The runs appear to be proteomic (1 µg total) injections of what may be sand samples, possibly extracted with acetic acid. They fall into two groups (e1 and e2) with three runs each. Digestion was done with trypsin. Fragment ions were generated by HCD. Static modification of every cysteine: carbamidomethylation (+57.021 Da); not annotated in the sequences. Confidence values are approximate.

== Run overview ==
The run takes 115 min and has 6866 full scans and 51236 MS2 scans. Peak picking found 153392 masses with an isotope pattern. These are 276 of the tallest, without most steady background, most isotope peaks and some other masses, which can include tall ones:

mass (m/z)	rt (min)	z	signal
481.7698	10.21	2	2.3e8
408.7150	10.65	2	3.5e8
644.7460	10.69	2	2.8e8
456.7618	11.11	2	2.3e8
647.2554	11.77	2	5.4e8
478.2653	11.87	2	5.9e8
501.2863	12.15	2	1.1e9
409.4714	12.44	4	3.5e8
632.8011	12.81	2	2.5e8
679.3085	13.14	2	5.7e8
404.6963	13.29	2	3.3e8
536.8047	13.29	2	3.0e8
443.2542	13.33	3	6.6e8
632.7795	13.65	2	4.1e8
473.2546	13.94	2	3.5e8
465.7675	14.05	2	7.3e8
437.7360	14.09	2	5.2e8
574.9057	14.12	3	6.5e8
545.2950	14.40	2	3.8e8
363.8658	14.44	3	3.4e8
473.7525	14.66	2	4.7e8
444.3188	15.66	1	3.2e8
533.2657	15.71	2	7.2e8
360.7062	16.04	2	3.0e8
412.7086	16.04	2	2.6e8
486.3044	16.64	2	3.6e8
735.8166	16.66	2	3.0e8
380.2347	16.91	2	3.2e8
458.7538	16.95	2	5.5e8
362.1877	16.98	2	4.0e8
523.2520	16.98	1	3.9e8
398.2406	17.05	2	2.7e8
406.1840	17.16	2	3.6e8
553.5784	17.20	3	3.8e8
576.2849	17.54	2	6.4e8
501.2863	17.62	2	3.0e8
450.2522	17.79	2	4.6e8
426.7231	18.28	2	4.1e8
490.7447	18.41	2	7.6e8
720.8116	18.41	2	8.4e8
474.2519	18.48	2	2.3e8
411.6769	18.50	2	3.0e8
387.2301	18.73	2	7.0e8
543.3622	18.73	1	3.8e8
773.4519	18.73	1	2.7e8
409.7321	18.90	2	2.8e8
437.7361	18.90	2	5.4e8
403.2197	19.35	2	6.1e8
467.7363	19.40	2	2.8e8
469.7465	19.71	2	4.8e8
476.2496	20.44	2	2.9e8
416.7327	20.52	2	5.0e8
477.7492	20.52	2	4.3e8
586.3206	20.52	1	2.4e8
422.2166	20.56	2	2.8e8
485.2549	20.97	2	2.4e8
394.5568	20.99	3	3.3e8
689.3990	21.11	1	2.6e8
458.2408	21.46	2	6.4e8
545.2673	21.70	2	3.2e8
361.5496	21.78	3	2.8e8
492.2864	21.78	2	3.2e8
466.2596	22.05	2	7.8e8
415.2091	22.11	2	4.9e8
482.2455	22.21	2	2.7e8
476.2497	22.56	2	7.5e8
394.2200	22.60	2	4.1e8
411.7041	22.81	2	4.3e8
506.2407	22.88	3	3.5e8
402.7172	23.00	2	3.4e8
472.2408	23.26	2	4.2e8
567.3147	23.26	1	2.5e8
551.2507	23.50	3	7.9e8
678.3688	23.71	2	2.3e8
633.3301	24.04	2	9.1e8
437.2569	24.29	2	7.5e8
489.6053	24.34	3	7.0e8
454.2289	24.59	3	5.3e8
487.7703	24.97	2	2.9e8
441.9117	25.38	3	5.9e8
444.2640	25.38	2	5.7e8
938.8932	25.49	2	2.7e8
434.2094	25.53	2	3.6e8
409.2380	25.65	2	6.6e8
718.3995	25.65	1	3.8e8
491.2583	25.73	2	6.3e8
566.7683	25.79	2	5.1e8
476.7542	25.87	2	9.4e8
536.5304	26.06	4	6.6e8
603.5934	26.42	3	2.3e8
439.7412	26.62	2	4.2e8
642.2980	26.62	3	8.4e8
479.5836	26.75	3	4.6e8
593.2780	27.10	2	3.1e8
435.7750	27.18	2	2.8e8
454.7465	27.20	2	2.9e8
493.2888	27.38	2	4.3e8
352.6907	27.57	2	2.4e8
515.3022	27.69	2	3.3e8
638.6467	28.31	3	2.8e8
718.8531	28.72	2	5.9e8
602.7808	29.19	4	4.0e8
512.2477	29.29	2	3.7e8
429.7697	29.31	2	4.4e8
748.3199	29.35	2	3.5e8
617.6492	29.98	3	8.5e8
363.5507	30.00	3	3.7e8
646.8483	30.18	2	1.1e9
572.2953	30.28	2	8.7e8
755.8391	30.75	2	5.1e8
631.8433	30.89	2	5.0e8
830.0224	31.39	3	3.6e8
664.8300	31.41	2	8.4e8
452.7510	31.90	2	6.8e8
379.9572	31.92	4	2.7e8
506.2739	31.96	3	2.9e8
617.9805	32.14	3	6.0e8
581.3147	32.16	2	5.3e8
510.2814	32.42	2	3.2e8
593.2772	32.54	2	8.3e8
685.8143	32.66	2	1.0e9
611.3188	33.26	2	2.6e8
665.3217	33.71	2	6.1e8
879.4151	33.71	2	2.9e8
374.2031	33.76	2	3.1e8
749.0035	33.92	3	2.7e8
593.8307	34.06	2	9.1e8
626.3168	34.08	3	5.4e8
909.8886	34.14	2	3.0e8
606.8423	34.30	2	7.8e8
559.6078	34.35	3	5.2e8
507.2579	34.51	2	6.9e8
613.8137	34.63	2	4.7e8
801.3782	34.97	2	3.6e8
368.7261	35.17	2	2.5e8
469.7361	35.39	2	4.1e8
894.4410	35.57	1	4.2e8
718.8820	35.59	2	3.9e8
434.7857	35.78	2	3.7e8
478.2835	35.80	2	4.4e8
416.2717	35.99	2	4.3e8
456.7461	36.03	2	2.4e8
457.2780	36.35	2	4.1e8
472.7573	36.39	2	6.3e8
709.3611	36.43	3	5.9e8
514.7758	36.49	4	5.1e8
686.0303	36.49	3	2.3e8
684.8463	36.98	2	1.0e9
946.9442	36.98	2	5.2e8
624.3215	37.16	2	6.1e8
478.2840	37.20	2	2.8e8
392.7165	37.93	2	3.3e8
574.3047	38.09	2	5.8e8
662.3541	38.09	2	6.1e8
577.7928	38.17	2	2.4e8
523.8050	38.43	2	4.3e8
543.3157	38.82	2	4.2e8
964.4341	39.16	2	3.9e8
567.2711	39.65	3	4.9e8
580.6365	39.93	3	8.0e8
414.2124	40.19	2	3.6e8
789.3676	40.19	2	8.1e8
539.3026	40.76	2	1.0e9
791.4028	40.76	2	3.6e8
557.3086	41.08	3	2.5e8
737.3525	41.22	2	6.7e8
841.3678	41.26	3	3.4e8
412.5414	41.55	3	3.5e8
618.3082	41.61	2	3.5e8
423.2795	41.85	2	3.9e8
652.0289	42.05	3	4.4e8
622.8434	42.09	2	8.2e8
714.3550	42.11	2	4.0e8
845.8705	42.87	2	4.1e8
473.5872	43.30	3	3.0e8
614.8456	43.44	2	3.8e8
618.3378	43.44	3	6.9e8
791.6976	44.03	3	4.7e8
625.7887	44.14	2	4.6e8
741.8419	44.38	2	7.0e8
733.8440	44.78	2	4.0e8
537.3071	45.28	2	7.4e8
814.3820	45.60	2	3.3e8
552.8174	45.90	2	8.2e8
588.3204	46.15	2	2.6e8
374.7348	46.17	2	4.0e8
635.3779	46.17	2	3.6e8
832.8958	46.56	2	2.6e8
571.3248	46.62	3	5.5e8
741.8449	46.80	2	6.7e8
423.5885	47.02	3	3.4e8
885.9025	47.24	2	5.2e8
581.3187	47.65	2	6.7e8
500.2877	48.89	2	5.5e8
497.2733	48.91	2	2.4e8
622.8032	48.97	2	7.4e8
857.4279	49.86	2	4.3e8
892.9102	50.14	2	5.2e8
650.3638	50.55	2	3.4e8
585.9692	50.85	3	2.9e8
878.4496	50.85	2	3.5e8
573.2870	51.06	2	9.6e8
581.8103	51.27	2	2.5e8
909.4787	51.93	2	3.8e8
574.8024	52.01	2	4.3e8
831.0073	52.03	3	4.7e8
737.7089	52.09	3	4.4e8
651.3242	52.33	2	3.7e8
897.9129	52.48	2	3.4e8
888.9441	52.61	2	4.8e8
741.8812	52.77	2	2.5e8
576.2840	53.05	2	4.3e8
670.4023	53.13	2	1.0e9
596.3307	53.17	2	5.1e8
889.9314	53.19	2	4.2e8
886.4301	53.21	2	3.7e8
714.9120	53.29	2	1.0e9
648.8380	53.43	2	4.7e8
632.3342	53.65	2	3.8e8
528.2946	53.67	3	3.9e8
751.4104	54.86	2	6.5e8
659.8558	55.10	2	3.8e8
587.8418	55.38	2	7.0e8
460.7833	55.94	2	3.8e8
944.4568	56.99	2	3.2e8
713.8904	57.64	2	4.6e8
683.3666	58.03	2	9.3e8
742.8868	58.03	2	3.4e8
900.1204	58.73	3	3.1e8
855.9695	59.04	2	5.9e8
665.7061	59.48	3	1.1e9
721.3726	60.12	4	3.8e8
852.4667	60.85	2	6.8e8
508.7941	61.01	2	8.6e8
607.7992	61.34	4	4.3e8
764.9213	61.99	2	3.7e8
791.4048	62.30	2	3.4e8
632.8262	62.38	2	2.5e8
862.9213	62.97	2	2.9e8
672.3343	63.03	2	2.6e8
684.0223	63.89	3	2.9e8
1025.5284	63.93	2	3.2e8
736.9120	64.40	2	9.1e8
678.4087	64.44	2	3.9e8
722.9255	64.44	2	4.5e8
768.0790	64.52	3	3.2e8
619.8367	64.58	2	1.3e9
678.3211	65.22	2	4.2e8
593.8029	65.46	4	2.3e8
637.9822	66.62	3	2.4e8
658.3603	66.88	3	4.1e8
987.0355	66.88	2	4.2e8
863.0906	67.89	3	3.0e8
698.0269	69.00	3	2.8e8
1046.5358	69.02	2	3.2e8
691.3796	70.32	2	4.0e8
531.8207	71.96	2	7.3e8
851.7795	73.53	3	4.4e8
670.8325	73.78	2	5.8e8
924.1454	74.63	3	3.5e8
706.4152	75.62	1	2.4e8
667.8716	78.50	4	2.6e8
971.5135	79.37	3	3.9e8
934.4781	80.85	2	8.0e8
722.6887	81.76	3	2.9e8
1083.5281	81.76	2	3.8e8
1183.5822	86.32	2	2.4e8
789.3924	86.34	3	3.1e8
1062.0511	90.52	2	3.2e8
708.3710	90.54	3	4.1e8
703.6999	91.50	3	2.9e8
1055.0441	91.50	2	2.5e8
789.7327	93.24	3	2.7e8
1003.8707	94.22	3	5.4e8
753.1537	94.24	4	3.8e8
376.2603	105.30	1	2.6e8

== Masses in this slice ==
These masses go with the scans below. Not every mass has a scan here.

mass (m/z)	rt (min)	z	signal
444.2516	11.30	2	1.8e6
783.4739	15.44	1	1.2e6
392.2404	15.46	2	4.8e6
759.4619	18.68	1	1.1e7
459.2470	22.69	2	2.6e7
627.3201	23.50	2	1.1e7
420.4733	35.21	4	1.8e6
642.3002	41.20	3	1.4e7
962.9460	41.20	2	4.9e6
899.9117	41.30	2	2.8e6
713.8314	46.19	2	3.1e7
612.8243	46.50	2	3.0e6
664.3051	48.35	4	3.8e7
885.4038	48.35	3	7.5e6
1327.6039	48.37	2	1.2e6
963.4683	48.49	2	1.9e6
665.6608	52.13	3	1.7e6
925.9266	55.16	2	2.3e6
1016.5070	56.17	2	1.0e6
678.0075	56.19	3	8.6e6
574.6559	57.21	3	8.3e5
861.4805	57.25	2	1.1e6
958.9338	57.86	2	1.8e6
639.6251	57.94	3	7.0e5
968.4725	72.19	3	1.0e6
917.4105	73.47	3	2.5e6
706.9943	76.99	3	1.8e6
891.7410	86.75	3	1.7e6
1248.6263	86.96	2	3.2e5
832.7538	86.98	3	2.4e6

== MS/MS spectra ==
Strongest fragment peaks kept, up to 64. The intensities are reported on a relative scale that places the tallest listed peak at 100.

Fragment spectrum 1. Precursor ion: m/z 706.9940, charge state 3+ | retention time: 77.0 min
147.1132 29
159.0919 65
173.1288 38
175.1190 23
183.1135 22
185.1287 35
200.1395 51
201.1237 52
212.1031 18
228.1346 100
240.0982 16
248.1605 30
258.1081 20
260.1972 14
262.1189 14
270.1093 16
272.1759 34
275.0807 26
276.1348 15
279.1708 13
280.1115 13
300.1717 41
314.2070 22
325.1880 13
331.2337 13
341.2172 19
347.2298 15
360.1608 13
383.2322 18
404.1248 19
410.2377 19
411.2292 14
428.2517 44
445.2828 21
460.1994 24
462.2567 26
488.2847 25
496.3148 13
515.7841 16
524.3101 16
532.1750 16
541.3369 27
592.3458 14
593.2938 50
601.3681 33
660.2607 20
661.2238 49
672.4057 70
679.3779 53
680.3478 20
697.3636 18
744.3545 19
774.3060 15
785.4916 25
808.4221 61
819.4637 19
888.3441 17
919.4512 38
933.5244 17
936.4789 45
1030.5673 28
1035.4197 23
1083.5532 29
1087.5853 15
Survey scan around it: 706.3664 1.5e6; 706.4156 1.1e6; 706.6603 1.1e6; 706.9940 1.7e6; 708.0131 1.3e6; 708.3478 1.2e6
Annotated peaks: y1 at 147.1132; y2 at 260.1972; b2 at 275.0807; y3-NH3 at 314.2070; y3 at 331.2337; b3 at 404.1248; y4-NH3 at 428.2517; y4 at 445.2828; b4 at 532.1750; y5 at 592.3458; b5 at 661.2238; y6 at 679.3779; b6 at 774.3060; y7 at 808.4221; b7 at 888.3441; y8-NH3 at 919.4512; y8 at 936.4789; b8 at 1035.4197; y9 at 1083.5532
Proposed peptide: NCEQELNFFQESFNALK via the M+1 peak
Confidence: secure

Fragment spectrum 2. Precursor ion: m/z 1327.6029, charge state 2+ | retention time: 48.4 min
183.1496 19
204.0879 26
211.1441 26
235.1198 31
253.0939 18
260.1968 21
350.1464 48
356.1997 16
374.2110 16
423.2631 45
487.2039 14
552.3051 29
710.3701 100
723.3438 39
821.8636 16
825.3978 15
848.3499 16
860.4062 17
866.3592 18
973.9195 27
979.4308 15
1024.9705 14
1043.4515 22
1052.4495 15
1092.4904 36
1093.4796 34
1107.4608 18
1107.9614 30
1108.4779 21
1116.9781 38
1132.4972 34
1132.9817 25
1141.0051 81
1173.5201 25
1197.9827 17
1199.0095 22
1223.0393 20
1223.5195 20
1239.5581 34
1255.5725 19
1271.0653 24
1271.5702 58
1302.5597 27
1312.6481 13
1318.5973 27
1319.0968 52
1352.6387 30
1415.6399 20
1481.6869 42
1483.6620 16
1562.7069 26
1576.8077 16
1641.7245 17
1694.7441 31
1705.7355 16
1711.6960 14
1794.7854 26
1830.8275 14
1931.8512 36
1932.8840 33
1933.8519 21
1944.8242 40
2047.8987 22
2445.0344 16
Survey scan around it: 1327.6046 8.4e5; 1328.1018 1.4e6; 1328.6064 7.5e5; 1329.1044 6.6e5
Annotated peaks: a2 at 183.1496; b2 at 211.1441; int(PH) at 235.1198; int(HD) at 253.0939; y2 at 260.1968; int(PHD) at 350.1464; b3-H2O at 356.1997; b3 at 374.2110; y3 at 423.2631; int(PHDH) at 487.2039; y4 at 552.3051; y6 at 710.3701; b6 at 723.3438; y7 at 825.3978; b7 at 860.4062; b9 at 1092.4904; b19-H2O²⁺ at 1107.4608; b19-H2O²⁺+i at 1107.9614; y19-NH3²⁺ at 1132.4972; y19²⁺ at 1141.0051; y10 at 1173.5201; b20²⁺ at 1197.9827; b10 at 1239.5581; y21²⁺ at 1271.0653; y21²⁺+i at 1271.5702; y11 at 1302.5597; p-H2O²⁺ at 1318.5973; p-NH3²⁺ at 1319.0968; b11 at 1352.6387; y12 at 1415.6399; b12 at 1481.6869; y13 at 1562.7069; b13 at 1641.7245; y15 at 1794.7854; y16 at 1931.8512; b16 at 1944.8242
Proposed peptide: IPYPHDHTMFLECSTDGTEYIK
Confidence: secure

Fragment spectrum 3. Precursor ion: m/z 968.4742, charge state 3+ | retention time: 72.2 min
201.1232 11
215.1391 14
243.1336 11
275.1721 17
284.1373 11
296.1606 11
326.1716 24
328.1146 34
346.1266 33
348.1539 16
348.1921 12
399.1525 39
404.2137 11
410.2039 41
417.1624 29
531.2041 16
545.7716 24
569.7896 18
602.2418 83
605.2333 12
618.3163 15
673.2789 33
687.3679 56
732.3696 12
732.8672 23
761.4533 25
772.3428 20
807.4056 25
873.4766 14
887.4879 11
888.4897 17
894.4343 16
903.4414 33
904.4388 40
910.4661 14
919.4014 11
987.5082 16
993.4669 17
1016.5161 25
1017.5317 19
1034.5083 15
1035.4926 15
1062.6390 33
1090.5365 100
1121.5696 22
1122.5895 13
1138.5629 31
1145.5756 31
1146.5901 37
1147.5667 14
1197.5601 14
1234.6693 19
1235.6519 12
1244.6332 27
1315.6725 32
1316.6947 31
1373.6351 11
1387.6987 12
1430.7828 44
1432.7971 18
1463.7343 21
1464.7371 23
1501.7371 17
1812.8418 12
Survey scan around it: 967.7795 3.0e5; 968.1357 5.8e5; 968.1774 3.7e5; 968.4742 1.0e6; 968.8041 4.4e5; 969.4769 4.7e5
Annotated peaks: y2 at 275.1721; int(PID) at 326.1716; b3 at 348.1539; y9²⁺ at 545.7716; b10²⁺ at 569.7896; b11²⁺ at 618.3163; b13²⁺ at 732.3696; b13²⁺+i at 732.8672; y7 at 807.4056; b8 at 910.4661; y8 at 993.4669; y9 at 1090.5365; b10 at 1138.5629; b13 at 1463.7343; b13+i at 1464.7371; b15 at 1812.8418
Proposed peptide: SPYLLQHANNPIDWYPWGQEAFQK via the M+1 peak
Confidence: probable

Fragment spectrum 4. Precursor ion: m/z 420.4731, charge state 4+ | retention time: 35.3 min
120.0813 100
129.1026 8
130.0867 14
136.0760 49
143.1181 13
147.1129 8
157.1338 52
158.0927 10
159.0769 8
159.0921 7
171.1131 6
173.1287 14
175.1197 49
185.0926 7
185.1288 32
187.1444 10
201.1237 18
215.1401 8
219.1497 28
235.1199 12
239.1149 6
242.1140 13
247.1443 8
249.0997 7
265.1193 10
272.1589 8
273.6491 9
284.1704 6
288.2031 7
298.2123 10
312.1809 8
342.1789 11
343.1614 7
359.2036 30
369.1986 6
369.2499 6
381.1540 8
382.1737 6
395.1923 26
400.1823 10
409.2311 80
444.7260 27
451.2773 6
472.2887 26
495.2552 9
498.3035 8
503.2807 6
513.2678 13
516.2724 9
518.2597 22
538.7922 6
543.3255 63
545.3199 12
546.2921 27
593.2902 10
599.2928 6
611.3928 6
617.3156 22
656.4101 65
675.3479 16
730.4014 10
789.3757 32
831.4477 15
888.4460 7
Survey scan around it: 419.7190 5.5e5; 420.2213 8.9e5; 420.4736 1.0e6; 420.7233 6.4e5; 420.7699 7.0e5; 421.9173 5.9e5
Annotated peaks: F immonium at 120.0813; y1-NH3 at 158.0927; y1 at 175.1197; b2-H2O at 185.0926; b3-H2O at 242.1140; int(TGI) at 272.1589; y4²⁺ at 273.6491; y2 at 312.1809; int(VNE) at 343.1614; int(NEH) at 381.1540; y6²⁺ at 395.1923; y3 at 409.2311; y7²⁺ at 444.7260; b6-H2O at 513.2678; y8²⁺ at 518.2597; y4 at 546.2921; b13-H2O²⁺ at 675.3479; y6 at 789.3757; y7 at 888.4460
Proposed peptide: TTGITGLFVNEHPHR
Confidence: secure

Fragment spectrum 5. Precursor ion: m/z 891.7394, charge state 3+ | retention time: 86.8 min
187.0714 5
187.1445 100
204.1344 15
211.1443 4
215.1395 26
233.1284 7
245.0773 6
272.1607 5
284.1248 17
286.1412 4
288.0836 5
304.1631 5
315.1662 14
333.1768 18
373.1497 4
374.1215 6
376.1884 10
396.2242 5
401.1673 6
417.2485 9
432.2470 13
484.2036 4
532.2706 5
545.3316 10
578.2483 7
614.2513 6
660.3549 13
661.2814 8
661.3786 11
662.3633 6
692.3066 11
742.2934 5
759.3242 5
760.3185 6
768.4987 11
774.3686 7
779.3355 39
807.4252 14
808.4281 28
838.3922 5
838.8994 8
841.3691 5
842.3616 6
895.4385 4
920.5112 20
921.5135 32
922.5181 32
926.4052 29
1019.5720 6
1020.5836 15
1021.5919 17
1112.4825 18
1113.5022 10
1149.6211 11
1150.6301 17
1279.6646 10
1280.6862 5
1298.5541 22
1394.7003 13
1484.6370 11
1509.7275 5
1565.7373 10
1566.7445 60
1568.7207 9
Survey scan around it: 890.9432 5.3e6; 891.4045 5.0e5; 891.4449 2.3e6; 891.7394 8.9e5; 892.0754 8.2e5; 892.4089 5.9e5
Annotated peaks: b2 at 187.0714; b3 at 284.1248; y2 at 304.1631; int(WGE) at 373.1497; y3 at 417.2485; y4 at 532.2706; int(PYSTE) at 578.2483; y5 at 692.3066; y6 at 779.3355; y13-NH3²⁺ at 841.3691; y7 at 926.4052; y8 at 1112.4825; y10 at 1298.5541; y11 at 1484.6370
Proposed peptide: GEPIPYSTETIWGEWFSCDIER via the M+1 peak
Confidence: secure

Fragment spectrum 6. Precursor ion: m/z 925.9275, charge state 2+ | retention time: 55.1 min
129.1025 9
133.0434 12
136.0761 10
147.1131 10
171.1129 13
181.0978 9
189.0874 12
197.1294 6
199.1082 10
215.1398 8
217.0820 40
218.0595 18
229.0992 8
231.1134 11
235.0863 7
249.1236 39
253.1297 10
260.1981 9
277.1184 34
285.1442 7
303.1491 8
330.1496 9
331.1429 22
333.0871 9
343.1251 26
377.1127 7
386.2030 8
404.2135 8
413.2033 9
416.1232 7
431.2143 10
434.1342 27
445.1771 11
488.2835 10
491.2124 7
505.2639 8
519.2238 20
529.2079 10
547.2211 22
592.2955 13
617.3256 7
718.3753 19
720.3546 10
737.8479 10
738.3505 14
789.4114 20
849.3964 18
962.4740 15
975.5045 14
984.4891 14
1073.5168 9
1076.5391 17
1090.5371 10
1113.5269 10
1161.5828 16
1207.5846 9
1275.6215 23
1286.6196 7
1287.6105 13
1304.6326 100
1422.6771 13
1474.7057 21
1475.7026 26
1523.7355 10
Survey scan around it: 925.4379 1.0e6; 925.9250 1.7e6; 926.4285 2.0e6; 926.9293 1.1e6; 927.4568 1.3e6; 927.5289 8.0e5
Annotated peaks: y1-H2O at 129.1025; C(cam) immonium at 133.0434; y1 at 147.1131; a2 at 189.0874; b2 at 217.0820; y2 at 260.1981; int(PMT) at 330.1496; int(CGL) at 331.1429; int(DCG) at 333.0871; b3 at 377.1127; b4-H2O at 416.1232; b4 at 434.1342; y4 at 488.2835; a5 at 519.2238; b5-H2O at 529.2079; b5 at 547.2211; y5 at 617.3256; y6 at 718.3753; y7 at 789.4114; y9 at 1076.5391; y10 at 1207.5846; y11-H2O at 1286.6196; y11-NH3 at 1287.6105; y11 at 1304.6326
Proposed peptide: TDCGLPMTWATENNLK
Confidence: secure

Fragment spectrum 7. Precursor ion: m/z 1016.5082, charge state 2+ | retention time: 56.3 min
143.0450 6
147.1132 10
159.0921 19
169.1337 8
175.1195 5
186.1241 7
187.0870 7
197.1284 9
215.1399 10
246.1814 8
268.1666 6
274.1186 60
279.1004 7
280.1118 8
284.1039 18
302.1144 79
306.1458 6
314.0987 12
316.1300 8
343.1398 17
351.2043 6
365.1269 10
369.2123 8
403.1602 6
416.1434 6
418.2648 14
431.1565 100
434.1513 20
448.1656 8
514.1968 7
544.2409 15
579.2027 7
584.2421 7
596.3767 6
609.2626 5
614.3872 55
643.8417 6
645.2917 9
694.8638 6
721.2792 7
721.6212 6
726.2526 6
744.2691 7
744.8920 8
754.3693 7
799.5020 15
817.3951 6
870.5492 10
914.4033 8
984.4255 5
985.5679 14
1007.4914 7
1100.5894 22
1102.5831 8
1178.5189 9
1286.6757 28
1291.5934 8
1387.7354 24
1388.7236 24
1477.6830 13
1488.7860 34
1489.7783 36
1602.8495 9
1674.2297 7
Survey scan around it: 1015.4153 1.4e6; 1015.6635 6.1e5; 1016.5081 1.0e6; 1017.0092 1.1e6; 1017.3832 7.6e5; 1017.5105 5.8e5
Annotated peaks: y1 at 147.1132; W immonium at 159.0921; int(PV-CO) at 169.1337; int(GK) at 186.1241; int(PV) at 197.1284; int(IT) at 215.1399; y2 at 246.1814; int(PVA) at 268.1666; a2 at 274.1186; b2-H2O at 284.1039; b2 at 302.1144; int(WE) at 316.1300; int(PVAT) at 369.2123; a3 at 403.1602; y4 at 418.2648; b3 at 431.1565; b4 at 544.2409; y6-H2O at 596.3767; y6 at 614.3872; y12²⁺ at 643.8417; b5 at 645.2917; y14²⁺ at 744.8920; y8 at 799.5020; y9 at 870.5492; b7-H2O at 914.4033; y10 at 985.5679; p-H2O²⁺ at 1007.4914; y11 at 1100.5894; y12 at 1286.6757; y13 at 1387.7354
Proposed peptide: DWEITTWDDAGKPVATVK
Confidence: secure

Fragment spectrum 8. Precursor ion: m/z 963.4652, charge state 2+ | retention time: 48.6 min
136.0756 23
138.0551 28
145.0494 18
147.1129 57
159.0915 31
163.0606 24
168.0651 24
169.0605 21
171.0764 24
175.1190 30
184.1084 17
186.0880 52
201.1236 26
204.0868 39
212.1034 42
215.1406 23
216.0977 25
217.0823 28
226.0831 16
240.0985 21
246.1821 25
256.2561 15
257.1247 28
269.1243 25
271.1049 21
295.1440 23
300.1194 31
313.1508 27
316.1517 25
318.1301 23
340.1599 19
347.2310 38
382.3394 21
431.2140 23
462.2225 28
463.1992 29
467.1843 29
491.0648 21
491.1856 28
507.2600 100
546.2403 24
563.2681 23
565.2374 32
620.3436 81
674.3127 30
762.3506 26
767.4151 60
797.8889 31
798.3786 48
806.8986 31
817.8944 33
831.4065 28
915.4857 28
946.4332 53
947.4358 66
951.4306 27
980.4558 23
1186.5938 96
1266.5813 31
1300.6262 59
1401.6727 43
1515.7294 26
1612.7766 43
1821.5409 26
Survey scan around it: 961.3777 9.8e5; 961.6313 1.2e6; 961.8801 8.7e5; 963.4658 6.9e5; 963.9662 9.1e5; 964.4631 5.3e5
Annotated peaks: y1 at 147.1129; b2-NH3 at 169.0605; int(PN-CO) at 184.1084; b2 at 186.0880; int(TV) at 201.1236; int(PN) at 212.1034; int(NT) at 216.0977; b3-NH3 at 240.0985; y2 at 246.1821; b3 at 257.1247; int(GPN) at 269.1243; int(FF) at 295.1440; int(PNT) at 313.1508; int(NAGP) at 340.1599; y3 at 347.2310; y4 at 507.2600; y5 at 620.3436; y6 at 767.4151; y14-H2O²⁺ at 797.8889; y14-NH3²⁺ at 798.3786; y14²⁺ at 806.8986; y10 at 1186.5938; y11 at 1300.6262; y12 at 1401.6727; y13 at 1515.7294; y14 at 1612.7766
Proposed peptide: ANAGPNTNGSQFFLCTVK
Confidence: secure

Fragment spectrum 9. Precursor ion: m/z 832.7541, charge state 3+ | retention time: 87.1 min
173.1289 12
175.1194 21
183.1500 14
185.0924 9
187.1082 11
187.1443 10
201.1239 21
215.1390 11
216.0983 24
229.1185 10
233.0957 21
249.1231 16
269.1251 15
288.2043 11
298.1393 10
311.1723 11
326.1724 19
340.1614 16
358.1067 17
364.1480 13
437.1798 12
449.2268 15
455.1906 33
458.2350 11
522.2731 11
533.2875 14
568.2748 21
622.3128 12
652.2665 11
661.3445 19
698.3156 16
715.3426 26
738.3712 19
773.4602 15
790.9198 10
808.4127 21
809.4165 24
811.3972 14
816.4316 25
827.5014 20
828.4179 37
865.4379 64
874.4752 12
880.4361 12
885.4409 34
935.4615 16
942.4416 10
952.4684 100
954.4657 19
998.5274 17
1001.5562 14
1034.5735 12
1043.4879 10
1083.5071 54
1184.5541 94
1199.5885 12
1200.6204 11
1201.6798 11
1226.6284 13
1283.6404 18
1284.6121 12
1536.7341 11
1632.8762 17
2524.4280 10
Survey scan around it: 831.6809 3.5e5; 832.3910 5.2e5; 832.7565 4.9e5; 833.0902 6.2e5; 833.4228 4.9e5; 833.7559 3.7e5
Annotated peaks: y1 at 175.1194; int(PGN) at 269.1251; y2 at 288.2043; int(APGN) at 340.1614; int(PGNAD) at 455.1906; y4 at 533.2875; int(PGNADL) at 568.2748; y5 at 661.3445; b8 at 738.3712; y6 at 808.4127; y7 at 865.4379; b9 at 885.4409; y8 at 952.4684; b10 at 998.5274; y9 at 1083.5071; y10 at 1184.5541; y11 at 1283.6404
Proposed peptide: VAPGNADLFISQVTMSGFQNMLR
Confidence: secure

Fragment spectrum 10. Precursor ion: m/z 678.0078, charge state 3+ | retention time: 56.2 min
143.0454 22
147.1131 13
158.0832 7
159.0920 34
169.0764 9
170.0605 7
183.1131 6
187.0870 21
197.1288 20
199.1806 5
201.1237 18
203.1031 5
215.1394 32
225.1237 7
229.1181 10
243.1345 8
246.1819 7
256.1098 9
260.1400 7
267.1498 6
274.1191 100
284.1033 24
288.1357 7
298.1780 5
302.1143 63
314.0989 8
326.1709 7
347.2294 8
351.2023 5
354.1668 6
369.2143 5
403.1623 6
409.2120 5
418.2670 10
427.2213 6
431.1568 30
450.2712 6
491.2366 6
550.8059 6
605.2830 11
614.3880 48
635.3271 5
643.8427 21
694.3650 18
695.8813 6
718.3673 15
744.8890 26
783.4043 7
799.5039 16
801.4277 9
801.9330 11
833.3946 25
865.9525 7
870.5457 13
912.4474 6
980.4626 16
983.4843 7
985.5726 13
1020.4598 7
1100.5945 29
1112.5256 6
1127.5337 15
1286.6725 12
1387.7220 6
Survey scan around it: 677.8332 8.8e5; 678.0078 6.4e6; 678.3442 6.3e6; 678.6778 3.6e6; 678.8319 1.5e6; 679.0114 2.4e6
The same neutral mass as scan 7, at another charge and at about the same time. Recurring here: scan 7's y8, y9, y10, y11, y12, y12²⁺, y13 and y14²⁺.
Annotated peaks: y1 at 147.1131; W immonium at 159.0920; int(PV) at 197.1288; y4-NH3²⁺ at 201.1237; int(TT) at 203.1031; int(IT) at 215.1394; y2 at 246.1819; int(TW-CO) at 260.1400; a2 at 274.1191; b2-H2O at 284.1033; int(TW) at 288.1357; b2 at 302.1143; y3 at 347.2294; int(PVAT) at 369.2143; a3 at 403.1623; y4 at 418.2670; b3 at 431.1568; y11²⁺ at 550.8059; y6 at 614.3880; y12-NH3²⁺ at 635.3271; y12²⁺ at 643.8427; y13²⁺ at 694.3650; y14²⁺ at 744.8890; y8 at 799.5039; y15²⁺ at 801.4277; y15²⁺+i at 801.9330; y16²⁺ at 865.9525; y9 at 870.5457; y10 at 985.5726; y11 at 1100.5945; y12 at 1286.6725; y13 at 1387.7220
Proposed peptide: DWEITTWDDAGKPVATVK
Confidence: secure
Further peaks fit a co-eluting peptide: EIEAEFQDFVK/2 at m/z 677.83, with b2 at 243.1345; y6 at 783.4043; y7 at 912.4474; y8 at 983.4843; y9 at 1112.5256

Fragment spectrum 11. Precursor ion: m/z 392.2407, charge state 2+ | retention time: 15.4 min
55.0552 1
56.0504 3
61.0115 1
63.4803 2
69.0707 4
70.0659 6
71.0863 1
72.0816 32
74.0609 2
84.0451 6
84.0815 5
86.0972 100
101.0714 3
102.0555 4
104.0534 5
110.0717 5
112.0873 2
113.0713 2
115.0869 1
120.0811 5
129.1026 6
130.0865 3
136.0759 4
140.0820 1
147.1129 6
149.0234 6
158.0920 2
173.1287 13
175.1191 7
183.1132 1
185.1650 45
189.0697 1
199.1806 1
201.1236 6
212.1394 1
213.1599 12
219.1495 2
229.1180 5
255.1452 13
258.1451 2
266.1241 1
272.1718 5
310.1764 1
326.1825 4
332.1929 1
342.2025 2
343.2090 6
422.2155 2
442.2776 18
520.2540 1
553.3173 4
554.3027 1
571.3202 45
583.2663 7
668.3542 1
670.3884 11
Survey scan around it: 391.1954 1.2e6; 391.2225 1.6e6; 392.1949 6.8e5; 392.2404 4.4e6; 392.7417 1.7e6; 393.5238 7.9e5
Annotated peaks: P immonium at 70.0659; V immonium at 72.0816; E-H2O immonium at 84.0451; L/I immonium at 86.0972; E immonium at 102.0555; R-NH3 immonium at 112.0873; y1-NH3 at 158.0920; y1 at 175.1191; a2 at 185.1650; int(VE-CO) at 201.1236; b2 at 213.1599; int(VE) at 229.1180; y2-NH3 at 255.1452; y2 at 272.1718; y3-NH3 at 326.1825; b3 at 342.2025; y3 at 343.2090; y4 at 442.2776; y5 at 571.3202; y6 at 670.3884
Proposed peptide: IVEVAPR
Confidence: secure

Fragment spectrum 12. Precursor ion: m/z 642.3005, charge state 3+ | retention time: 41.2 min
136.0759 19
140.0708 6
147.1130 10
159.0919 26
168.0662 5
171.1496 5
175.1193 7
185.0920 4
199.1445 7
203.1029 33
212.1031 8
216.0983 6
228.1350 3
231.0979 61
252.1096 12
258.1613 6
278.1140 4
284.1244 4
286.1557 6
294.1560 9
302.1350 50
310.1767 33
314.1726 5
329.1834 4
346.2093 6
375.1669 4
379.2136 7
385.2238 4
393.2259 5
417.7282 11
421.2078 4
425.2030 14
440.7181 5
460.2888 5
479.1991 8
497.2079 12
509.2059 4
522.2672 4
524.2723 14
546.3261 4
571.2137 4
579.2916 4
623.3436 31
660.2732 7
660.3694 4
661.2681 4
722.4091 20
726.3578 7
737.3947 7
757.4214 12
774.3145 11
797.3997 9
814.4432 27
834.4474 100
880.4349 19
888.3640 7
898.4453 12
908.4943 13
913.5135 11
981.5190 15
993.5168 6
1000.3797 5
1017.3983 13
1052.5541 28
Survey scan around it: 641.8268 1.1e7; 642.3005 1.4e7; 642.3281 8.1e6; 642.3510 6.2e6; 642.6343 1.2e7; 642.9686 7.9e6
Annotated peaks: Y immonium at 136.0759; y1 at 147.1130; W immonium at 159.0919; b2 at 252.1096; y2 at 310.1767; int(VVD) at 314.1726; int(WVV) at 385.2238; y3 at 425.2030; b5-H2O at 479.1991; b5 at 497.2079; b9²⁺ at 509.2059; y4 at 524.2723; y5 at 623.3436; b6 at 660.2732; y6 at 722.4091; b7 at 774.3145; b8 at 888.3640; y7 at 908.4943; b9-NH3 at 1000.3797; b9 at 1017.3983
Proposed peptide: HNSGTYNNEWVVVDYK
Confidence: secure
Further peaks fit a co-eluting peptide: VGHVEGFATIVGPNTVQAK/3 at m/z 642.02, with b3 at 294.1560; y3 at 346.2093; b4 at 393.2259; b5 at 522.2672; y5 at 546.3261; b6 at 579.2916; y6 at 660.3694; b7 at 726.3578; y7 at 757.4214; b8 at 797.3997; y8 at 814.4432; b9 at 898.4453; y9 at 913.5135

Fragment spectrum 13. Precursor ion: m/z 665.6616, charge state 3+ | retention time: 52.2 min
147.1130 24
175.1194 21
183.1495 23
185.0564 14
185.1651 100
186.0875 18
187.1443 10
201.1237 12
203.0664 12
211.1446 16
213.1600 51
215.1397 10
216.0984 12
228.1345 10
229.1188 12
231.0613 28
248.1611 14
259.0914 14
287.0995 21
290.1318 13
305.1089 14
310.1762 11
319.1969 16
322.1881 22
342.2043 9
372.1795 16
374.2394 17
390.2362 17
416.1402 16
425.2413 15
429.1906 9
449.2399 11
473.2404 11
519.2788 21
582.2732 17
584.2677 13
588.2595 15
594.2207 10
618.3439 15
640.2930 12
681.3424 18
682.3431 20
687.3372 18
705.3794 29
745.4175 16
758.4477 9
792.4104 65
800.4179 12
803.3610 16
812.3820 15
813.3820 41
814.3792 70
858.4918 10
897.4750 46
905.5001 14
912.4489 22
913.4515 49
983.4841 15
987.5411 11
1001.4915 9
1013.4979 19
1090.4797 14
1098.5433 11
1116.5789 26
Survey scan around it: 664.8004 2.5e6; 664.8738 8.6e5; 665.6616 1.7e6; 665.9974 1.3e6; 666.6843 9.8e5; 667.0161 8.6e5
Annotated peaks: y1 at 147.1130; a2 at 185.1651; b2 at 213.1600; y2 at 248.1611; int(GND) at 287.0995; y3 at 319.1969; y4 at 390.2362; y5 at 519.2788; y6 at 618.3439; b6-NH3 at 640.2930; y7 at 705.3794; y8 at 792.4104; y9 at 905.5001; b10 at 1090.4797
Proposed peptide: LVSQDNFGNDLSSVEAATK
Confidence: secure
Further peaks fit a co-eluting peptide: LVQYHQMTVPLVDYYK/3 at m/z 666.35, with y2 at 310.1762; y3 at 473.2404; y5 at 687.3372; y6 at 800.4179; y7 at 897.4750; b8 at 1001.4915

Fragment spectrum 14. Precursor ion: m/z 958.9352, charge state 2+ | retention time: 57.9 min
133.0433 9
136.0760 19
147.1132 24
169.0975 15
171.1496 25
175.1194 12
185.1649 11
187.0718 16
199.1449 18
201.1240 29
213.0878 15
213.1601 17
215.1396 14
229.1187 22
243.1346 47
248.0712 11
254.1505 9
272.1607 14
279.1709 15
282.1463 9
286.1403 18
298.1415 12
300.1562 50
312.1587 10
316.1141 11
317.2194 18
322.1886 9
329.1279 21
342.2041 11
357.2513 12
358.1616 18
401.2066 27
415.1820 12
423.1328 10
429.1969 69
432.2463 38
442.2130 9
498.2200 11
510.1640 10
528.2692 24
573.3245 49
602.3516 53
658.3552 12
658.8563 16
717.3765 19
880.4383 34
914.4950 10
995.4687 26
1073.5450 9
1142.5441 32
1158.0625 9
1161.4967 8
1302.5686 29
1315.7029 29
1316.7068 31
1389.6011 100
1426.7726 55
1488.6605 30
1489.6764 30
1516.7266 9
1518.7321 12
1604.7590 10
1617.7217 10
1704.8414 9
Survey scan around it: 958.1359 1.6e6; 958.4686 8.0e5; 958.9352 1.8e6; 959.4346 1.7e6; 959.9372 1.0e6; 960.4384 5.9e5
Annotated peaks: C(cam) immonium at 133.0433; Y immonium at 136.0760; y1 at 147.1132; b2 at 187.0718; int(DI-CO) at 201.1240; int(IE-CO) at 215.1396; int(DI) at 229.1187; int(IE) at 243.1346; int(SC) at 248.0712; a3 at 272.1607; b3-H2O at 282.1463; int(DGI) at 286.1403; b3 at 300.1562; y3 at 317.2194; int(IEV) at 342.2041; int(DIE) at 358.1616; a4 at 401.2066; int(CFD) at 423.1328; b4 at 429.1969; y4 at 432.2463; int(SCFD) at 510.1640; b5 at 528.2692; y6 at 602.3516; y7 at 717.3765; y8 at 880.4383; y9 at 995.4687; y10 at 1142.5441; y11 at 1302.5686; y12 at 1389.6011; y13 at 1488.6605; y13+i at 1489.6764; y14 at 1617.7217
Proposed peptide: ADIEVSCFDYDGIDAVK
Confidence: secure

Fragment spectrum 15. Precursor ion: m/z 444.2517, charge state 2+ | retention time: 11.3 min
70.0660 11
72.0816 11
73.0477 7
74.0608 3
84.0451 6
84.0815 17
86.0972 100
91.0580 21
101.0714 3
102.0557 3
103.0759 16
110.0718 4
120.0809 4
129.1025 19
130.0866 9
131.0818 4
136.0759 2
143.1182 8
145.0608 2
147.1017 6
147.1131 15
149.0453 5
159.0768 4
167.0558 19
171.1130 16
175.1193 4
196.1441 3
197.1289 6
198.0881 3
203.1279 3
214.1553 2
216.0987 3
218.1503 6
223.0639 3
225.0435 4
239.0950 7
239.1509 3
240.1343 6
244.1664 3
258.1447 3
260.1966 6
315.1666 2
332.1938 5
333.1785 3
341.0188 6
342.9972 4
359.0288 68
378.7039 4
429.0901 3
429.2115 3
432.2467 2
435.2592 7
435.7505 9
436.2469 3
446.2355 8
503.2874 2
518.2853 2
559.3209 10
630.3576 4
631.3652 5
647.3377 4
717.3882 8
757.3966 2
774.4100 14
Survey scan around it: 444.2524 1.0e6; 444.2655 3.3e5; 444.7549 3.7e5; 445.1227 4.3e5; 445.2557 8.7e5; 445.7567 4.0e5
Annotated peaks: K-NH3 immonium at 84.0815; L/I immonium at 86.0972; y1-H2O at 129.1025; y1-NH3 at 130.0866; a2 at 143.1182; y1 at 147.1131; b2 at 171.1130; int(GSA-H2O) at 198.0881; int(GSA) at 216.0987; y2 at 218.1503; b3-H2O at 240.1343; b3 at 258.1447; y3-NH3 at 315.1666; y3 at 332.1938; y8-H2O²⁺ at 378.7039; y4-NH3 at 429.2115; y4 at 446.2355; y5 at 559.3209; y6 at 630.3576; y7 at 717.3882; y8 at 774.4100
Proposed peptide: LGSALNNAK
Confidence: secure

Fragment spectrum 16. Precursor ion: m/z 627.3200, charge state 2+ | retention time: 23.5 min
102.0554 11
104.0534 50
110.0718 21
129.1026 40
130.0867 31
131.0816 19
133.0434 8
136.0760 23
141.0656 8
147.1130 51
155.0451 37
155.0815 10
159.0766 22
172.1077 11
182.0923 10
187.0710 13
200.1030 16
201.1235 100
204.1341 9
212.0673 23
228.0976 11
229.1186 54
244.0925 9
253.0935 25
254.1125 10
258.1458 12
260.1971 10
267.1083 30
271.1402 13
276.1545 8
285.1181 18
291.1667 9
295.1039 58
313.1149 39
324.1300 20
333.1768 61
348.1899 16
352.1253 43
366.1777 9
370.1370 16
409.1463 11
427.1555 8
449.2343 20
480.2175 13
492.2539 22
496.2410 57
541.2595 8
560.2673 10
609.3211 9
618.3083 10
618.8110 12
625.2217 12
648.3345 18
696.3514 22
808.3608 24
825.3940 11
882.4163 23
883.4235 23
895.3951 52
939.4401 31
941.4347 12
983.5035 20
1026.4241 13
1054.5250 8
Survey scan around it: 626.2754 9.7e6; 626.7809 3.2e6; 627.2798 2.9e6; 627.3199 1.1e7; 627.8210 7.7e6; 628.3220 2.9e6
Annotated peaks: E immonium at 102.0554; H immonium at 110.0718; y1-H2O at 129.1026; y1-NH3 at 130.0867; C(cam) immonium at 133.0434; y1 at 147.1130; a2 at 172.1077; b2-H2O at 182.0923; b2 at 200.1030; b3-NH3 at 254.1125; y2 at 260.1971; b3 at 271.1402; y8²⁺ at 492.2539; p-H2O²⁺ at 618.3083; p-NH3²⁺ at 618.8110; y8 at 983.5035
Proposed peptide: QAAPECHSLLK
Confidence: uncertain

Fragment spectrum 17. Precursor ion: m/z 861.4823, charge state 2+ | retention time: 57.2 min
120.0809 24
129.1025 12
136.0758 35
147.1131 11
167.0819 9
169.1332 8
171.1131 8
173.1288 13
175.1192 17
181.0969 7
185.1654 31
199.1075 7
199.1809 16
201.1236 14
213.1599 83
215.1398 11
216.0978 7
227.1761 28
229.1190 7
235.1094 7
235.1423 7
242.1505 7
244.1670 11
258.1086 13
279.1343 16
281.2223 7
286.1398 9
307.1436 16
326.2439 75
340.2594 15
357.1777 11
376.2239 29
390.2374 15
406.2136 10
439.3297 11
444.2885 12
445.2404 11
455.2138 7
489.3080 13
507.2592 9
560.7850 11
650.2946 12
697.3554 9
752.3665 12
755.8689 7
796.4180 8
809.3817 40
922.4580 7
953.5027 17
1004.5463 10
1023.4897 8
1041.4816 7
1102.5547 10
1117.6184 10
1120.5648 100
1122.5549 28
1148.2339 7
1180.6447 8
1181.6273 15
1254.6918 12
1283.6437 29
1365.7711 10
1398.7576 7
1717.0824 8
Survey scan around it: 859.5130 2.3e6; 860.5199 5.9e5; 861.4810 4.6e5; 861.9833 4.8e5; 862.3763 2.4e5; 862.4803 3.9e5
Annotated peaks: y1-H2O at 129.1025; Y immonium at 136.0758; y1 at 147.1131; int(IG) at 171.1131; int(TV-CO) at 173.1288; int(PT-H2O) at 181.0969; a2 at 185.1654; int(PT) at 199.1075; int(LL-CO) at 199.1809; int(TV) at 201.1236; b2 at 213.1599; int(TI) at 215.1398; int(LL) at 227.1761; y2 at 307.1436; b3 at 326.2439; int(LLL) at 340.2594; int(LLY) at 390.2374; y3 at 406.2136; b4 at 439.3297; y4 at 507.2592; y11²⁺ at 560.7850; y7 at 752.3665; y8 at 809.3817; y9 at 922.4580; y11-H2O at 1102.5547; y11 at 1120.5648; y12 at 1283.6437
Proposed peptide: VLLLYPTIGSGTTVCK
Confidence: secure

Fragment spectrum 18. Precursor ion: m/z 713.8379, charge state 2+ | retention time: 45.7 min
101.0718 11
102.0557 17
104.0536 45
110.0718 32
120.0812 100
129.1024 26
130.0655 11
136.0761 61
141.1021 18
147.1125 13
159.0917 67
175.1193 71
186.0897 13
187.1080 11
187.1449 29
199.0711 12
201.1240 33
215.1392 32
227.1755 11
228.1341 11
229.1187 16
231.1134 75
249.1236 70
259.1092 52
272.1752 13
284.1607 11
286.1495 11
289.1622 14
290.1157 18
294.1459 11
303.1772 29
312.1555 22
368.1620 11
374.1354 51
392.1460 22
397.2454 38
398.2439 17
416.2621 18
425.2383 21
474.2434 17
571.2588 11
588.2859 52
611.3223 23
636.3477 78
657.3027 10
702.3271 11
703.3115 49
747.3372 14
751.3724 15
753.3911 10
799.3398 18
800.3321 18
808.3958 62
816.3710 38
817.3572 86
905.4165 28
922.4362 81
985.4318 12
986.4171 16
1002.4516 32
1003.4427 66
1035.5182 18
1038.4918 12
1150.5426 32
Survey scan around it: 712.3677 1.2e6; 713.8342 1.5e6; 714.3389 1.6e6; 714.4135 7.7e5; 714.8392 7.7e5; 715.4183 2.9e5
Annotated peaks: Q immonium at 101.0718; a1 at 102.0557; F immonium at 120.0812; Y immonium at 136.0761; y1 at 175.1193; int(DL-CO) at 201.1240; int(LN) at 228.1341; int(DL) at 229.1187; a2 at 249.1236; b2-H2O at 259.1092; y2-NH3 at 286.1495; y2 at 303.1772; b3-H2O at 374.1354; b3 at 392.1460; y3 at 416.2621; y5 at 636.3477; y6 at 751.3724; y7 at 808.3958; y8-NH3 at 905.4165; y8 at 922.4362; y9 at 1035.5182; y10 at 1150.5426
Proposed peptide: EFDLNGDGYIQR
Confidence: secure

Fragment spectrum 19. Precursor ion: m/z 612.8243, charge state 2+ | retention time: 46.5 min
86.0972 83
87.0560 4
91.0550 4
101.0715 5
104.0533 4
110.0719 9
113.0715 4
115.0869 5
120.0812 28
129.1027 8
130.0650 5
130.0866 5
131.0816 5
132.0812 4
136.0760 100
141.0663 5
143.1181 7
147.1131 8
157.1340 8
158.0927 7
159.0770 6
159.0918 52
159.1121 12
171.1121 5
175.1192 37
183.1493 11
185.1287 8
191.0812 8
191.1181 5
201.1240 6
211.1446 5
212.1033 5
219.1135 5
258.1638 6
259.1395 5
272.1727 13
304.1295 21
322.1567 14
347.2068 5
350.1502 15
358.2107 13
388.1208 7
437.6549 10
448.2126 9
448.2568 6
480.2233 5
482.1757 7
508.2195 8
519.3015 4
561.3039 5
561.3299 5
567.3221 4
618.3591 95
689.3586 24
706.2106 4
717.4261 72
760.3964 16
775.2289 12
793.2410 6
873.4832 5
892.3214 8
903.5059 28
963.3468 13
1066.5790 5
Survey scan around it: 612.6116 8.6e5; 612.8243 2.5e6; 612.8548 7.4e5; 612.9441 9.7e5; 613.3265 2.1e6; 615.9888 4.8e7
Annotated peaks: L/I immonium at 86.0972; a2 at 131.0816; Y immonium at 136.0760; b2-H2O at 141.0663; int(GL-CO) at 143.1181; y1-NH3 at 158.0927; b2 at 159.0770; W immonium at 159.0918; int(GL) at 171.1121; y1 at 175.1192; y2-NH3 at 259.1395; b3-H2O at 304.1295; int(YW-CO) at 322.1567; y3 at 347.2068; int(YW) at 350.1502; y4 at 448.2568; a4 at 480.2233; b4 at 508.2195; y6 at 618.3591; y7 at 717.4261; y8 at 903.5059; y9 at 1066.5790
Proposed peptide: GTYWVGLTATR
Confidence: secure

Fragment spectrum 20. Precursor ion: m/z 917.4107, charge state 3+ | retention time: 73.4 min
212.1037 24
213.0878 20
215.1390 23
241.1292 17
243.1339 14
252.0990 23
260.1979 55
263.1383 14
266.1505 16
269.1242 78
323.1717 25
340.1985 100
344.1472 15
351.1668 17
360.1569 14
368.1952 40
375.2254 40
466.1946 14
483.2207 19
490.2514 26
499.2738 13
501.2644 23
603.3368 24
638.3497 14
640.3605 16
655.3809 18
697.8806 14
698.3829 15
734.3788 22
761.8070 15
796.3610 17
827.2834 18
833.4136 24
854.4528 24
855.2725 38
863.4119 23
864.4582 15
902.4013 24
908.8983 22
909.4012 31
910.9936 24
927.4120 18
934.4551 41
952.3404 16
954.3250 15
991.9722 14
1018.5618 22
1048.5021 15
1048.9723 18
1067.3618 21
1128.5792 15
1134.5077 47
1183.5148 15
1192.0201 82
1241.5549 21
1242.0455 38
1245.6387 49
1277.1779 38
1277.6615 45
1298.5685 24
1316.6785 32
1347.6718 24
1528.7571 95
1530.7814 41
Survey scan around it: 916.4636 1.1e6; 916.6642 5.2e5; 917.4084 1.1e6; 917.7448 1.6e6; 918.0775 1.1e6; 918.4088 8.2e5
Annotated peaks: int(PN) at 212.1037; int(PD) at 213.0878; int(TL) at 215.1390; a3 at 241.1292; b3-NH3 at 252.0990; y2 at 260.1979; b3 at 269.1242; a4 at 340.1985; int(LDD) at 344.1472; b4-NH3 at 351.1668; int(MLD) at 360.1569; b4 at 368.1952; y3 at 375.2254; b5-NH3 at 466.1946; b5 at 483.2207; y4 at 490.2514; y5 at 603.3368; y6 at 734.3788; y15²⁺ at 833.4136; y7 at 863.4119; b18²⁺ at 908.8983; b18²⁺+i at 909.4012; y8 at 934.4551; y21²⁺ at 1134.5077; y22-NH3²⁺ at 1183.5148; y22²⁺ at 1192.0201; y23²⁺ at 1241.5549; y11 at 1245.6387; y24²⁺ at 1298.5685; y12 at 1316.6785; y14 at 1528.7571
Proposed peptide: GPNVDGDDAEDHPDAPTLAEMLDDLK
Confidence: secure

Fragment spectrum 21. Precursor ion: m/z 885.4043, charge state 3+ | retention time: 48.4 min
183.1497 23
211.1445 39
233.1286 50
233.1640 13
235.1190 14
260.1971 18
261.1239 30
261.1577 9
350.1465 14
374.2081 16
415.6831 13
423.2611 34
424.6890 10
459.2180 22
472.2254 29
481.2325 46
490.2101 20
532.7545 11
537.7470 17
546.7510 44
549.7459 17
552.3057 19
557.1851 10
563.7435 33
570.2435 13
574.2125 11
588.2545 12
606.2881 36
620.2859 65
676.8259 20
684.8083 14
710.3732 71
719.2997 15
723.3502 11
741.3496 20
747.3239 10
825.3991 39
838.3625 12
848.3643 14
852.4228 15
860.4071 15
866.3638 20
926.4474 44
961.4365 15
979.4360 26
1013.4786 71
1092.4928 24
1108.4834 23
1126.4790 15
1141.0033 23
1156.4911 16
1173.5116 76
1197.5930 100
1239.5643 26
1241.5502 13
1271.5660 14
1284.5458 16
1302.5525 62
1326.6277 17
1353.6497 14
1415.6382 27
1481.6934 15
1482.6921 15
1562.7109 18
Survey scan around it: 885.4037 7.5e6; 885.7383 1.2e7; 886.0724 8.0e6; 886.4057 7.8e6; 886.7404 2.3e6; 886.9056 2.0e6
Same neutral mass as scan 2, at another charge and at about the same time. Shared peaks include scan 2's y4, y6, y7, y10, y11, y12, y13 and y19²⁺.
Annotated peaks: a2 at 183.1497; b2 at 211.1445; int(PY-CO) at 233.1286; int(FL-CO) at 233.1640; int(PH) at 235.1190; y2 at 260.1971; int(PY) at 261.1239; int(FL) at 261.1577; int(PHD) at 350.1465; b3 at 374.2081; y3 at 423.2611; b8-H2O²⁺ at 472.2254; b8²⁺ at 481.2325; b9-H2O²⁺ at 537.7470; b9²⁺ at 546.7510; y4 at 552.3057; int(PHDHT) at 588.2545; b10²⁺ at 620.2859; b11²⁺ at 676.8259; y6 at 710.3732; b6 at 723.3502; b12²⁺ at 741.3496; int(PYPHDH) at 747.3239; y7 at 825.3991; b7 at 860.4071; y8 at 926.4474; y9 at 1013.4786; b9 at 1092.4928; y19²⁺ at 1141.0033; y10-NH3 at 1156.4911; y10 at 1173.5116; b10 at 1239.5643; y11-H2O at 1284.5458; y11 at 1302.5525; y12 at 1415.6382; b12 at 1481.6934; b12+i at 1482.6921; y13 at 1562.7109
Proposed peptide: IPYPHDHTMFLECSTDGTEYIK
Confidence: secure
Further peaks fit a co-eluting peptide: SDNQEPTFSFTNVER/2 at m/z 885.90, with b5 at 574.2125; y7 at 852.4228; y10 at 1197.5930; y11 at 1326.6277

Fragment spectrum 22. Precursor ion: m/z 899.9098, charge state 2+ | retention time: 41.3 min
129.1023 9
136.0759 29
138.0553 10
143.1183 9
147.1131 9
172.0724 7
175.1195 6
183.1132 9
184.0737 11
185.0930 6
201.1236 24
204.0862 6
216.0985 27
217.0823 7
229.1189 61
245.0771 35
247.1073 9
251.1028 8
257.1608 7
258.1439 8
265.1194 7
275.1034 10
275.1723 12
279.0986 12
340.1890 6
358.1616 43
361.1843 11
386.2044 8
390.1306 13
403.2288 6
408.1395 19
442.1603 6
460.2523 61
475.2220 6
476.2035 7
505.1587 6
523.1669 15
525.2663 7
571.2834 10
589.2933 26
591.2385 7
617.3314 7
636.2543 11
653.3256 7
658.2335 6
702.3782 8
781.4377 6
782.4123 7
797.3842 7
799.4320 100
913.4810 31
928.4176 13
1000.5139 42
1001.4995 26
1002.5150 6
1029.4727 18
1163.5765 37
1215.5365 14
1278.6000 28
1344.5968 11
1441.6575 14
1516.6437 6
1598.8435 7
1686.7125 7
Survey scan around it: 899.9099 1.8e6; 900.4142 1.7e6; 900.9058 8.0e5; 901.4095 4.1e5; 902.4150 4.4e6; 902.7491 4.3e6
Annotated peaks: y1-H2O at 129.1023; Y immonium at 136.0759; y1 at 147.1131; a2 at 201.1236; int(DE-CO) at 217.0823; b2 at 229.1189; int(DE) at 245.0771; int(YS) at 251.1028; y2-H2O at 257.1608; y2-NH3 at 258.1439; y2 at 275.1723; int(YD) at 279.0986; int(PLE) at 340.1890; b3 at 358.1616; y3-NH3 at 386.2044; int(DEY-H2O) at 390.1306; y3 at 403.2288; int(DEY) at 408.1395; int(YDY) at 442.1603; y4 at 460.2523; int(DEYD) at 523.1669; int(PLEGQ) at 525.2663; y5-H2O at 571.2834; y5 at 589.2933; b5 at 636.2543; int(PLEGQQ) at 653.3256; y6 at 702.3782; y7-NH3 at 782.4123; y7 at 799.4320; y8 at 913.4810; y9 at 1000.5139; y10 at 1163.5765; y11 at 1278.6000; y12 at 1441.6575
Proposed peptide: IDEYDYSNPLEGQQK
Confidence: secure

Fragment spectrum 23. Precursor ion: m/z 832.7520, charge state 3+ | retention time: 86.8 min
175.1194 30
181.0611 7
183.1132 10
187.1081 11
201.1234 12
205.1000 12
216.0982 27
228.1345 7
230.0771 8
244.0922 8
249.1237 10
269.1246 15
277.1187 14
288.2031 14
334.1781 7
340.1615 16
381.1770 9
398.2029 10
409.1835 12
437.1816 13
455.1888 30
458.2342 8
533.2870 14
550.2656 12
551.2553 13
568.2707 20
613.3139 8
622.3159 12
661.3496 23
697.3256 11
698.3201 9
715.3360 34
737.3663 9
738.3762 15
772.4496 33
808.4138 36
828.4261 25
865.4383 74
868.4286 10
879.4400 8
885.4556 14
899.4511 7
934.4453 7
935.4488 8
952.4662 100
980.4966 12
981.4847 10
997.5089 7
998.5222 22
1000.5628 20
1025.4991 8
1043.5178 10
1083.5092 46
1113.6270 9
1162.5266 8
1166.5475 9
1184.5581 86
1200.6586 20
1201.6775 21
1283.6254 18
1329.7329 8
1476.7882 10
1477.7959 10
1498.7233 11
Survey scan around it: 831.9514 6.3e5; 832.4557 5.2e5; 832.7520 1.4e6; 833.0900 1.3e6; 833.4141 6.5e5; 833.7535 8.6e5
The same precursor as scan 9 and at about the same time. Recurring here: that scan's y4, y5, y6, y7, y8, y9, y10 and y11.
Annotated peaks: y1 at 175.1194; int(IS-H2O) at 183.1132; int(IS) at 201.1234; int(SQ) at 216.0982; int(QV) at 228.1345; int(PGN) at 269.1246; y2 at 288.2031; int(APGN) at 340.1615; int(PGNAD) at 455.1888; y4 at 533.2870; int(PGNADL) at 568.2707; y5 at 661.3496; b8 at 738.3762; y6 at 808.4138; y7 at 865.4383; b9-NH3 at 868.4286; b9 at 885.4556; y8-NH3 at 935.4488; y8 at 952.4662; b10 at 998.5222; y9 at 1083.5092; y10-H2O at 1166.5475; y10 at 1184.5581; y11 at 1283.6254; y13 at 1498.7233
Proposed peptide: VAPGNADLFISQVTMSGFQNMLR
Confidence: secure
Further peaks fit a co-eluting peptide: SVFESLDIGWQLLR/2 at m/z 831.95, with b2 at 187.1081; b3 at 334.1781; y6 at 772.4496; y8 at 1000.5628; y12 at 1476.7882

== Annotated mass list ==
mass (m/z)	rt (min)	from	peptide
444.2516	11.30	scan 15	LGSALNNAK
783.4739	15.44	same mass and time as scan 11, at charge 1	IVEVAPR
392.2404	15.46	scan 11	IVEVAPR
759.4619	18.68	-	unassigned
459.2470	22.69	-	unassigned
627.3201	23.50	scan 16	QAAPECHSLLK (uncertain)
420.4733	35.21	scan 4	TTGITGLFVNEHPHR
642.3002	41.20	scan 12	HNSGTYNNEWVVVDYK
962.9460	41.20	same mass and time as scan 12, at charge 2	HNSGTYNNEWVVVDYK
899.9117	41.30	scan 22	IDEYDYSNPLEGQQK
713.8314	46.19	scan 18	EFDLNGDGYIQR
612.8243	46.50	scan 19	GTYWVGLTATR
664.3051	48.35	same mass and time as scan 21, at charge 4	IPYPHDHTMFLECSTDGTEYIK
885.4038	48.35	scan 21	IPYPHDHTMFLECSTDGTEYIK
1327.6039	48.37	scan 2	IPYPHDHTMFLECSTDGTEYIK
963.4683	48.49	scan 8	ANAGPNTNGSQFFLCTVK
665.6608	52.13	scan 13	LVSQDNFGNDLSSVEAATK
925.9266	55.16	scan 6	TDCGLPMTWATENNLK
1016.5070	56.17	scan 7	DWEITTWDDAGKPVATVK
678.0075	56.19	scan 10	DWEITTWDDAGKPVATVK
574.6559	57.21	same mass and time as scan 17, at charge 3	VLLLYPTIGSGTTVCK
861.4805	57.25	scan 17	VLLLYPTIGSGTTVCK
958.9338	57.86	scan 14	ADIEVSCFDYDGIDAVK
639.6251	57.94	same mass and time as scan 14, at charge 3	ADIEVSCFDYDGIDAVK
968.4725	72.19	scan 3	SPYLLQHANNPIDWYPWGQEAFQK via the M+1 peak
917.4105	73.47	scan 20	GPNVDGDDAEDHPDAPTLAEMLDDLK
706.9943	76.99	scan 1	NCEQELNFFQESFNALK via the M+1 peak
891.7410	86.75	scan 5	GEPIPYSTETIWGEWFSCDIER via the M+1 peak
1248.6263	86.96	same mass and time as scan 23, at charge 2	VAPGNADLFISQVTMSGFQNMLR
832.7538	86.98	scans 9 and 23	VAPGNADLFISQVTMSGFQNMLR